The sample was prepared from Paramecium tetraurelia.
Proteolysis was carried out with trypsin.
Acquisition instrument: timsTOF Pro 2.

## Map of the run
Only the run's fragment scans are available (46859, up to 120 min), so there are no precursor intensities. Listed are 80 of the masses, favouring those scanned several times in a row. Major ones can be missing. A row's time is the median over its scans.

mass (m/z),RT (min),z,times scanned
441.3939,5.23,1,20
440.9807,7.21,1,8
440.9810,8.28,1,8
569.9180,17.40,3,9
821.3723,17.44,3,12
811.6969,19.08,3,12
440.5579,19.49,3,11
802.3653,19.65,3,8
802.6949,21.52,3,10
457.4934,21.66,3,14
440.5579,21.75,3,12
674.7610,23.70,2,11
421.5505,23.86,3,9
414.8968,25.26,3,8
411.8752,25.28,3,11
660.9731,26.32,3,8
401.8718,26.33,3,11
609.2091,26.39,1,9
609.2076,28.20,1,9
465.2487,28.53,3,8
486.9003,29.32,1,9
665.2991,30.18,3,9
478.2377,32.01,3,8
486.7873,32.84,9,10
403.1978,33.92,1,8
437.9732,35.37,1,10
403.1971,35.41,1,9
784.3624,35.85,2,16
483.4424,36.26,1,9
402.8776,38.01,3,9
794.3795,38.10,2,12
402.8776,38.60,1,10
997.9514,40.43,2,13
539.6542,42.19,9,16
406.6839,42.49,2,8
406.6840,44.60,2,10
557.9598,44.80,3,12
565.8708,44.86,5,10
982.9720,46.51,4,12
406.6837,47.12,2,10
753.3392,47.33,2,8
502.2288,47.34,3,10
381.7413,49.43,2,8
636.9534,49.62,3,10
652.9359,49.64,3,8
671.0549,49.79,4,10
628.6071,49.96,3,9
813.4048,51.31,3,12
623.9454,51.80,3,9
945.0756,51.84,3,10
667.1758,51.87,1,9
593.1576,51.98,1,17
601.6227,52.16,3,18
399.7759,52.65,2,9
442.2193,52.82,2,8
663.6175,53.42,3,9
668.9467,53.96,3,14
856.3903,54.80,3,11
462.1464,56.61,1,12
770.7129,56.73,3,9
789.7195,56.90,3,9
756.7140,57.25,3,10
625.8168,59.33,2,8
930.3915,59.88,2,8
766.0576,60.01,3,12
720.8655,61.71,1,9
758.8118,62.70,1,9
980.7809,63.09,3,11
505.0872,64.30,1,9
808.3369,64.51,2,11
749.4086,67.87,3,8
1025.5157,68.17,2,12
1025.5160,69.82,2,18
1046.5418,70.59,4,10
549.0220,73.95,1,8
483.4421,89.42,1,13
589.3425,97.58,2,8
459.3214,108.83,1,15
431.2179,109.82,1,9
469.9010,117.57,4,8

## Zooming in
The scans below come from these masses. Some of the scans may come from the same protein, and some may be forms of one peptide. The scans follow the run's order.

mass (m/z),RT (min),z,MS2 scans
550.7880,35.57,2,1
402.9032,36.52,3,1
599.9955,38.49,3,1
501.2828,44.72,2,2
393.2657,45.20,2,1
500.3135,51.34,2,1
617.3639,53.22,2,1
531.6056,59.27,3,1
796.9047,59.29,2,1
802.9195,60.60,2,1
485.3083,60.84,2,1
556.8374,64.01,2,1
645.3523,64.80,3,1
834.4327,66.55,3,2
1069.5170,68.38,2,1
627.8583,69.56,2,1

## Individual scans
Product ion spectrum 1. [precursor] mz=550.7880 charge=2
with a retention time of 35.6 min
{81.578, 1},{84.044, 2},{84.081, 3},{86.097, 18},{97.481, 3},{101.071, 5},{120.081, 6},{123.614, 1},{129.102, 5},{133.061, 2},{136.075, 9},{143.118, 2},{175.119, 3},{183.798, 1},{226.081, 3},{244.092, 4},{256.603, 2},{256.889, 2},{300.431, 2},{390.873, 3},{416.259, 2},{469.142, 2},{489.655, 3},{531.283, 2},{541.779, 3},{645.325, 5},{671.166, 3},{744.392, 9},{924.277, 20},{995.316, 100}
Shortlist:
#1 QDIVNDLQR (very high, 99%)
Annotation:
| m/z | ion |
|---|---|
| 84.04 | imm. Q-NH3 |
| 86.10 | imm. L/I |
| 101.07 | a1 |
| 175.12 | y1 |
| 226.08 | b2-H2O |
| 244.09 | b2 |
| 416.26 | y3 |
| 531.28 | y4 |
| 541.78 | parent-H2O^2 |
| 645.33 | y5 |
| 744.39 | y6 |

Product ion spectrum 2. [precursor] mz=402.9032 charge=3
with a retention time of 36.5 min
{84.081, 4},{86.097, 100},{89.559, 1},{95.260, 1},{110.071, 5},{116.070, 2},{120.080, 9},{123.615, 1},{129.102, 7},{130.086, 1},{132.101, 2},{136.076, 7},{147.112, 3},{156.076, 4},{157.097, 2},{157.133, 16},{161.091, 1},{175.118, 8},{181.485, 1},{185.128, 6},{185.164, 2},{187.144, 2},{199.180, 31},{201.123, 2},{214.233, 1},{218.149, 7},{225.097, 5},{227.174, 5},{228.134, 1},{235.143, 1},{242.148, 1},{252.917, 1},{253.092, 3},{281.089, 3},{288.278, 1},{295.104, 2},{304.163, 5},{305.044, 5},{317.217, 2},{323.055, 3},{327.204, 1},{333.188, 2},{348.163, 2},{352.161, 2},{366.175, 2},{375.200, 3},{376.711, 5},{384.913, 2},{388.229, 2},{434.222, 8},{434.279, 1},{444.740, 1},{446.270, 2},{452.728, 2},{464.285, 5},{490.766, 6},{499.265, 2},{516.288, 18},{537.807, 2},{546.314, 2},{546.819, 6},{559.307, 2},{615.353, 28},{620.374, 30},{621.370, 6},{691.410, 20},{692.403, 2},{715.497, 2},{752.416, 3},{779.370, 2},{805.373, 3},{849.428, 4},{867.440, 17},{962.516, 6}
Shortlist:
#1 LIIN(+0.98)HVQVNR (very high, 99%)
Annotation:
| m/z | ion |
|---|---|
| 86.10 | imm. L/I |
| 110.07 | imm. H |
| 175.12 | y1 |
| 199.18 | a2 |
| 225.10 | internal-N(+0.98)H-CO |
| 227.17 | b2 |
| 228.13 | internal-VQ |
| 253.09 | internal-N(+0.98)H |
| 327.20 | internal-VQV |
| 352.16 | internal-N(+0.98)HV |
| 366.18 | internal-IN(+0.98)H |
| 376.71 | y6^2 |
| 388.23 | y3 |
| 434.22 | y7^2 |
| 490.77 | y8^2 |
| 499.27 | y4-NH3 |
| 516.29 | y4 |
| 615.35 | y5 |
| 691.41 | b6 |
| 752.42 | y6 |
| 867.44 | y7 |

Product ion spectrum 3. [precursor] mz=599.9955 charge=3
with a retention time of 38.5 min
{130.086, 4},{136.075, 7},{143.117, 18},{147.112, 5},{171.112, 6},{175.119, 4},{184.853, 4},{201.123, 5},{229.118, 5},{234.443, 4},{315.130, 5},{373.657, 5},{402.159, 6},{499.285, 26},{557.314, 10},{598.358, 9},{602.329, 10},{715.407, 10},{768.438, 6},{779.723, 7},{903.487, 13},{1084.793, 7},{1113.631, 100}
Shortlist: unknown

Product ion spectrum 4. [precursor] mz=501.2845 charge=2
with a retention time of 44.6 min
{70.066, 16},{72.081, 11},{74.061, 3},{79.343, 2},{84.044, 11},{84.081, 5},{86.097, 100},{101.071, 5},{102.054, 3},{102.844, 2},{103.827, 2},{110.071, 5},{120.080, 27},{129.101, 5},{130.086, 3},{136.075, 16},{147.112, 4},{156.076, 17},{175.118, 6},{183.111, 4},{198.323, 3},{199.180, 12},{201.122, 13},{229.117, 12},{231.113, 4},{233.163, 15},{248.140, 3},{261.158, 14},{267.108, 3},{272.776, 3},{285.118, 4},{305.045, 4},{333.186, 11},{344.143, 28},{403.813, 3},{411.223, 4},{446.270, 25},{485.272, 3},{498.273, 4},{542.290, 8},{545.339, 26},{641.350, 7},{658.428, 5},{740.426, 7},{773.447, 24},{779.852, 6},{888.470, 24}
Shortlist:
#1 IDDLVISAR (very high, 99%)
Annotation:
| m/z | ion |
|---|---|
| 72.08 | imm. V |
| 86.10 | imm. L/I |
| 175.12 | y1 |
| 201.12 | a2 |
| 229.12 | b2 |
| 333.19 | y3 |
| 344.14 | b3 |
| 446.27 | y4 |
| 545.34 | y5 |
| 658.43 | y6 |
| 773.45 | y7 |
| 888.47 | y8 |

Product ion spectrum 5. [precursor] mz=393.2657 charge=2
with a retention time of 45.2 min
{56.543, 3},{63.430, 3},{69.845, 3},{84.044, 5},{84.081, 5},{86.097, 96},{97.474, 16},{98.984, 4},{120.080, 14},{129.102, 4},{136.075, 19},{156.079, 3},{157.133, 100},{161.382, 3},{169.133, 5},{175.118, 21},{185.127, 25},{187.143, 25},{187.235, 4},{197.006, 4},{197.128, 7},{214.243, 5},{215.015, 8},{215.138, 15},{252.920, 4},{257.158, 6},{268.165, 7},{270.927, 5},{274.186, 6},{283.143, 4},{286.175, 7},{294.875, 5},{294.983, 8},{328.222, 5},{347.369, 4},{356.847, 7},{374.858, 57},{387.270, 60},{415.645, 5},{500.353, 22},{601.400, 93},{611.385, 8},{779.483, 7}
Shortlist:
#1 ALTILVR (moderate, 80%)
Annotation:
| m/z | ion |
|---|---|
| 86.10 | imm. L/I |
| 157.13 | a2 |
| 175.12 | y1 |
| 185.13 | b2 |
| 187.14 | internal-LT-CO |
| 197.13 | internal-LT-H2O |
| 215.14 | internal-LT |
| 257.16 | y2-NH3 |
| 268.17 | b3-H2O |
| 274.19 | y2 |
| 286.18 | b3 |
| 328.22 | internal-LTI |
| 387.27 | y3 |
| 500.35 | y4 |
| 601.40 | y5 |

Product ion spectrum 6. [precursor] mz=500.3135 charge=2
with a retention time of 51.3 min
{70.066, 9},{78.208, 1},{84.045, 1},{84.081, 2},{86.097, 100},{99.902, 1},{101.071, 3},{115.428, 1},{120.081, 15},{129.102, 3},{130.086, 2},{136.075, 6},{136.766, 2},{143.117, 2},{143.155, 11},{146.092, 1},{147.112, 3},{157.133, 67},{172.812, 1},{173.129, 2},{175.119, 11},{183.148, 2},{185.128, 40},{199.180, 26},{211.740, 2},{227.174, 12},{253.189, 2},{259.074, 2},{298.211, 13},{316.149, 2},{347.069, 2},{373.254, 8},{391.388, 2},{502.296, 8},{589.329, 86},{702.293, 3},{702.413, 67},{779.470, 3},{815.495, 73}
Shortlist:
#1 AIIISEVVR (very high, 99%)
Annotation:
| m/z | ion |
|---|---|
| 84.05 | imm. E-H2O |
| 86.10 | imm. L/I |
| 157.13 | a2 |
| 175.12 | y1 |
| 185.13 | b2 |
| 199.18 | internal-II-CO |
| 227.17 | internal-II |
| 298.21 | b3 |
| 316.15 | internal-SEV |
| 373.25 | y3 |
| 502.30 | y4 |
| 589.33 | y5 |
| 702.41 | y6 |
| 815.50 | y7 |

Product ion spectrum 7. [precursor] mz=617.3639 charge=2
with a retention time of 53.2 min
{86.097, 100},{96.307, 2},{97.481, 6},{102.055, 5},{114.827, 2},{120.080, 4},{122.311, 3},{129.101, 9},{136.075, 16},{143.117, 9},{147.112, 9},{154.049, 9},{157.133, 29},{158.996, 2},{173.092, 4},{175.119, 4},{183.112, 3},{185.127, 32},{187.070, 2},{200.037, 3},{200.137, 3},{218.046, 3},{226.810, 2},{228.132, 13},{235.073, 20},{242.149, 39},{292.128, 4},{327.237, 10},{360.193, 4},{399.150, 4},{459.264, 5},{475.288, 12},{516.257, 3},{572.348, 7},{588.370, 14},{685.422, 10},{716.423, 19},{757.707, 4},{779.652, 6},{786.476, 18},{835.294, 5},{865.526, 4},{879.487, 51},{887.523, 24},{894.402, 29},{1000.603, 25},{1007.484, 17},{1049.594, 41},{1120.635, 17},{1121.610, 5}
Shortlist:
#1 IAGLYQINTIK (very high, 99%)
Annotation:
| m/z | ion |
|---|---|
| 86.10 | imm. L/I |
| 129.10 | y1-H2O |
| 136.08 | imm. Y |
| 147.11 | y1 |
| 157.13 | a2 |
| 185.13 | b2 |
| 200.14 | internal-IN-CO |
| 228.13 | internal-IN |
| 242.15 | b3 |
| 292.13 | internal-YQ |
| 475.29 | y4 |
| 588.37 | y5 |
| 716.42 | y6 |
| 879.49 | y7 |
| 1049.59 | y9 |
| 1120.64 | y10 |

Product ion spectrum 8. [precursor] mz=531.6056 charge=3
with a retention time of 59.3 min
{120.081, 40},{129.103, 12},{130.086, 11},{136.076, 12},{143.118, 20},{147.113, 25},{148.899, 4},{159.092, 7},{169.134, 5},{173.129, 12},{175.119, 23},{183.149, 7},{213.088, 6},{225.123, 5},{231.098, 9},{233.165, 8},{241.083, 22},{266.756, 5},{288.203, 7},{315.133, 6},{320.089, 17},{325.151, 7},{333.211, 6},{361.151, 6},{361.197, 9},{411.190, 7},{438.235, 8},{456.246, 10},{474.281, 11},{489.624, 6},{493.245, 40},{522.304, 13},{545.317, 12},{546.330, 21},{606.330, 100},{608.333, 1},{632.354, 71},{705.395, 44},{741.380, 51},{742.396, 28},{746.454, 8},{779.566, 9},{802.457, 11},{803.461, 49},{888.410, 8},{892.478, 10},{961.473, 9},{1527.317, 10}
Shortlist:
#1 LPSASIGDM(+15.99)VLC(+57.02)SVK (very high, 99%)
Annotation:
| m/z | ion |
|---|---|
| 129.10 | y1-H2O |
| 130.09 | y1-NH3 |
| 147.11 | y1 |
| 183.15 | a2 |
| 320.09 | internal-GDM(+15.99) |
| 333.21 | y3 |
| 438.24 | b5-H2O |
| 456.25 | b5 |
| 493.25 | y4 |
| 606.33 | y5 |
| 608.33 | b7-H2O |
| 705.40 | y6 |
| 741.38 | b8 |
| 888.41 | b9 |
Probable co-eluting peptide: EEGLSALWR, charge 2, m/z 530.78; its peaks: y1 175.12, y2 361.20, y3 474.28, y4 545.32, y5 632.35, y7 802.46

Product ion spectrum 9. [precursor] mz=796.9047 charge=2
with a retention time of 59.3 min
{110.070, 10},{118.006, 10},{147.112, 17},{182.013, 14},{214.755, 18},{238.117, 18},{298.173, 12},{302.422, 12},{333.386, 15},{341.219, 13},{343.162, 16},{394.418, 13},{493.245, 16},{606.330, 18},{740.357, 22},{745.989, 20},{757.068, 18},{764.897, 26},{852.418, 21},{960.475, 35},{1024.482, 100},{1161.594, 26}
The same neutral mass as scan 8, in a different charge state and at about the same time. The peaks in common include that scan's y1, y4 and y5.
Shortlist:
#1 LPSASIGDM(+15.99)VLC(+57.02)SVK (very high, 99%)
Annotation:
| m/z | ion |
|---|---|
| 147.11 | y1 |
| 298.17 | b3 |
| 343.16 | internal-PSAS |
| 493.25 | y4 |
| 606.33 | y5 |
| 740.36 | y14^2 |
| 764.90 | parent-CH4SO^2 |
| 852.42 | y7 |
| 960.48 | y9-CH4SO |
| 1024.48 | y9 |

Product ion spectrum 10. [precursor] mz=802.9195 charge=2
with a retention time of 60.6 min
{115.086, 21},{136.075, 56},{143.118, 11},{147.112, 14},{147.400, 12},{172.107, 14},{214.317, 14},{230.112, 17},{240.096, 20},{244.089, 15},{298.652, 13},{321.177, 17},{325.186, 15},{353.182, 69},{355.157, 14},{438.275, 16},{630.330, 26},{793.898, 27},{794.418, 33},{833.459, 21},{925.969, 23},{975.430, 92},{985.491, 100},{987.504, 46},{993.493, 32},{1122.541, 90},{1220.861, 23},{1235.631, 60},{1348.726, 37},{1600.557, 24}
Shortlist:
#1 QQLIEC(+57.02)VQTALSSK (very high, 99%)
Annotation:
| m/z | ion |
|---|---|
| 147.11 | y1 |
| 230.11 | internal-QT |
| 240.10 | b2-NH3 |
| 321.18 | y3 |
| 353.18 | b3-NH3 |
| 794.42 | parent-NH3^2 |
| 833.46 | y8 |
| 993.49 | y9 |
| 1122.54 | y10 |
| 1235.63 | y11 |
| 1348.73 | y12 |

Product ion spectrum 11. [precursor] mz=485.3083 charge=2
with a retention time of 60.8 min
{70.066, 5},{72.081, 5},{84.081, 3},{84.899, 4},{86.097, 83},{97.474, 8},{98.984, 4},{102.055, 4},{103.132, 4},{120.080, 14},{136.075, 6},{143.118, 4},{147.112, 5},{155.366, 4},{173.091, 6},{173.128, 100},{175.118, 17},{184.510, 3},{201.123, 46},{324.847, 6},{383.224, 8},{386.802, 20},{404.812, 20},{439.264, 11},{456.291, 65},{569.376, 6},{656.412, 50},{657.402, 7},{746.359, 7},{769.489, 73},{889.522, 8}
Shortlist:
#1 SIISIPAIR (very high, 99%)
Annotation:
| m/z | ion |
|---|---|
| 70.07 | imm. P |
| 86.10 | imm. L/I |
| 173.13 | a2 |
| 175.12 | y1 |
| 201.12 | b2 |
| 383.22 | b4-H2O |
| 439.26 | y4-NH3 |
| 456.29 | y4 |
| 569.38 | y5 |
| 656.41 | y6 |
| 769.49 | y7 |

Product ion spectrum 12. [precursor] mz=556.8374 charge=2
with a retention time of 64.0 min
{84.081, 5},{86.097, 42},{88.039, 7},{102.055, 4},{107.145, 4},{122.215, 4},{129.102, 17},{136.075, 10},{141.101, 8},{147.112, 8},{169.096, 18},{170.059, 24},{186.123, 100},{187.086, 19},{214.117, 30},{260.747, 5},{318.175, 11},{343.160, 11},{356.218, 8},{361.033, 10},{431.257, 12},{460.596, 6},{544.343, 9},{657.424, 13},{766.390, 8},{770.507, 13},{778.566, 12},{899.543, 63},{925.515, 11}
Shortlist:
#1 NVELLLLGNK (very high, 99%)
Annotation:
| m/z | ion |
|---|---|
| 84.08 | imm. K-NH3 |
| 86.10 | imm. L/I |
| 102.06 | imm. E |
| 129.10 | y1-H2O |
| 147.11 | y1 |
| 186.12 | a2 |
| 214.12 | b2 |
| 318.18 | y3 |
| 343.16 | b3 |
| 356.22 | internal-ELL |
| 431.26 | y4 |
| 544.34 | y5 |
| 657.42 | y6 |
| 770.51 | y7 |
| 899.54 | y8 |

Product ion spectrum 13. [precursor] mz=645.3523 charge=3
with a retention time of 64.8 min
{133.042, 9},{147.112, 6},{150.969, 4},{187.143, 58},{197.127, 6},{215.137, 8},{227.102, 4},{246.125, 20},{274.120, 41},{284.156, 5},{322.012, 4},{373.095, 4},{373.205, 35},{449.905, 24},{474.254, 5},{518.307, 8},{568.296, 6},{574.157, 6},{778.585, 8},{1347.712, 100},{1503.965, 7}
Shortlist:
#1 TLC(+57.02)LVPVAHIDQLTPEK (high, 90%)
Annotation:
| m/z | ion |
|---|---|
| 133.04 | imm. C(cam) |
| 147.11 | y1 |
| 187.14 | a2 |
| 197.13 | b2-H2O |
| 215.14 | b2 |
| 227.10 | internal-PE |
| 246.13 | internal-LC(+57.02)-CO |
| 274.12 | internal-LC(+57.02) |
| 373.21 | y3 |
| 474.25 | y4 |
| 518.31 | internal-PVAHI |
| 1347.71 | b12 |

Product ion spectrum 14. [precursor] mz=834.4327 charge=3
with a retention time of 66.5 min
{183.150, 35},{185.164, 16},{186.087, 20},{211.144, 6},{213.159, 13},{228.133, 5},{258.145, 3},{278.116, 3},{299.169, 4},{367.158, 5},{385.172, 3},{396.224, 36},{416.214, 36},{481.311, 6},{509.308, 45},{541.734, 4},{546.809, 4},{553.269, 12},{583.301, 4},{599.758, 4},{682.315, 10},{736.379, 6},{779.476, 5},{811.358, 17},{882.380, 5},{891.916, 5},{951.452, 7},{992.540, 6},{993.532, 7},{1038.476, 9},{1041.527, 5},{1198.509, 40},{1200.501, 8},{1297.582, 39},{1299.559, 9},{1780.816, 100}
Shortlist:
#1 VLPIGQIPEGTVVC(+57.02)NLEEHPGDK (high, 90%)
Annotation:
| m/z | ion |
|---|---|
| 183.15 | internal-LP-CO |
| 185.16 | a2 |
| 186.09 | internal-GQ |
| 211.14 | internal-LP |
| 213.16 | b2 |
| 228.13 | internal-NL |
| 258.15 | internal-GTV |
| 299.17 | internal-IGQ |
| 385.17 | internal-PEGT |
| 396.22 | internal-PIGQ |
| 416.21 | y4 |
| 509.31 | internal-PIGQI |
| 553.27 | y5 |
| 599.76 | y10^2 |
| 682.32 | y6 |
| 811.36 | y7 |
| 1038.48 | y9 |
| 1198.51 | y10 |
| 1297.58 | y11 |
| 1780.82 | y16 |

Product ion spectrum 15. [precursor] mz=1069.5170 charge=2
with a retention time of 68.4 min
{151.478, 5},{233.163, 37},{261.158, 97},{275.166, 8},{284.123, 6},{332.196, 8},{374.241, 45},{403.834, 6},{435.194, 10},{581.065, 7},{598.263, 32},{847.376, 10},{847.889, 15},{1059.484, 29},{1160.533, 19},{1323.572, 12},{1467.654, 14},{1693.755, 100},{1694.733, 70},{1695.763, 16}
Shortlist:
#1 LFIAPEGSYTGQYIYC(+57.02)GAK (very high, 99%)
Annotation:
| m/z | ion |
|---|---|
| 233.16 | a2 |
| 261.16 | b2 |
| 275.17 | y3 |
| 284.12 | internal-PEG |
| 332.20 | internal-FIA |
| 374.24 | b3 |
| 435.19 | y4 |
| 598.26 | y5 |
| 847.38 | y15^2 |
| 1059.48 | y9 |
| 1160.53 | y10 |
| 1467.65 | y13 |
| 1693.76 | y15 |

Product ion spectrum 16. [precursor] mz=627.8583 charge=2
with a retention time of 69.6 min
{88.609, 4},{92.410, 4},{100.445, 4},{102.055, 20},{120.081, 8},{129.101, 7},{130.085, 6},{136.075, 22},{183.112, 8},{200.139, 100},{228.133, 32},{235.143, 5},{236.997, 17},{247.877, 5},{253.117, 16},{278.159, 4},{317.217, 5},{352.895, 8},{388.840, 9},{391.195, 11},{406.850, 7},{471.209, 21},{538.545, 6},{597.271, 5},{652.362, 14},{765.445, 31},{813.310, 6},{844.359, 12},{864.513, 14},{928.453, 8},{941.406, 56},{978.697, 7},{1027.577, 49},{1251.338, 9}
Shortlist:
#1 NIYVISTFGIK (very high, 99%)
Annotation:
| m/z | ion |
|---|---|
| 120.08 | imm. F |
| 129.10 | y1-H2O |
| 130.09 | y1-NH3 |
| 136.08 | imm. Y |
| 200.14 | a2 |
| 228.13 | b2 |
| 317.22 | y3 |
| 391.20 | b3 |
| 652.36 | y6 |
| 765.45 | y7 |
| 864.51 | y8 |
| 1027.58 | y9 |

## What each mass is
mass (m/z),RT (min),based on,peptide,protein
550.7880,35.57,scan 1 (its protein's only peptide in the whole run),QDIVNDLQR,Uncharacterized protein (A0C538) (rests on one peptide)
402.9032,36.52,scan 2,LIIN(+0.98)HVQVNR,Large ribosomal subunit protein uL22 (A0CXX4)
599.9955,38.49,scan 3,unlabelled,-
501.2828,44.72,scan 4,IDDLVISAR,T-complex protein 1 subunit delta (A0BE73)
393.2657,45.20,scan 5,ALTILVR (uncertain),"T-complex protein 1 subunit delta (A0BE73), if the peptide is right"
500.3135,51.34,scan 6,AIIISEVVR,DNA/RNA-binding protein Alba-like domain-containing protein (A0CAN3)
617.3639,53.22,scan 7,IAGLYQINTIK,DNA/RNA-binding protein Alba-like domain-containing protein (A0CAN3)
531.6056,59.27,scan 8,LPSASIGDM(+15.99)VLC(+57.02)SVK,"Chromosome undetermined scaffold_10, whole genome shotgun sequence (A0BCY8)"
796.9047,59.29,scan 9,LPSASIGDM(+15.99)VLC(+57.02)SVK,"Chromosome undetermined scaffold_10, whole genome shotgun sequence (A0BCY8)"
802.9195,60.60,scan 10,QQLIEC(+57.02)VQTALSSK,T-complex protein 1 subunit delta (A0BE73)
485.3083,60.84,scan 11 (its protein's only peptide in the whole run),SIISIPAIR,DNA/RNA-binding protein Alba-like domain-containing protein (A0DIW9) (rests on one peptide)
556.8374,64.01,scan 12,NVELLLLGNK,Uncharacterized protein (A0CE74)
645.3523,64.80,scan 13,TLC(+57.02)LVPVAHIDQLTPEK,T-complex protein 1 subunit delta (A0BE73)
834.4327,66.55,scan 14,VLPIGQIPEGTVVC(+57.02)NLEEHPGDK,Uncharacterized protein (A0C103)
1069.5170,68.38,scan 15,LFIAPEGSYTGQYIYC(+57.02)GAK,Uncharacterized protein (A0C103)
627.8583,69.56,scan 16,NIYVISTFGIK,"Chromosome undetermined scaffold_10, whole genome shotgun sequence (A0BCY8)"

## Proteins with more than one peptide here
- Scans 4, 10 and 13: 3 peptides of T-complex protein 1 subunit delta (GSPATT00027872001, A0BE73). These scans cover residues 155-168, 336-352 and 530-538 of its 538 residues. Scan 5 may belong here too.
- Scans 6 and 7: 2 peptides of DNA/RNA-binding protein Alba-like domain-containing protein (GSPATT00036631001, A0CAN3). These scans cover residues 68-76 and 79-89 of its 309 residues.
- Scans 8, 9 and 16: 2 peptides of Chromosome undetermined scaffold_10, whole genome shotgun sequence (GSPATT00002183001, A0BCY8). These scans cover residues 36-46 and 52-66 of its 140 residues.
- Scans 14 and 15: 2 peptides of Uncharacterized protein (GSPATT00033946001, A0C103). These scans cover residues 76-94 and 102-124 of its 267 residues.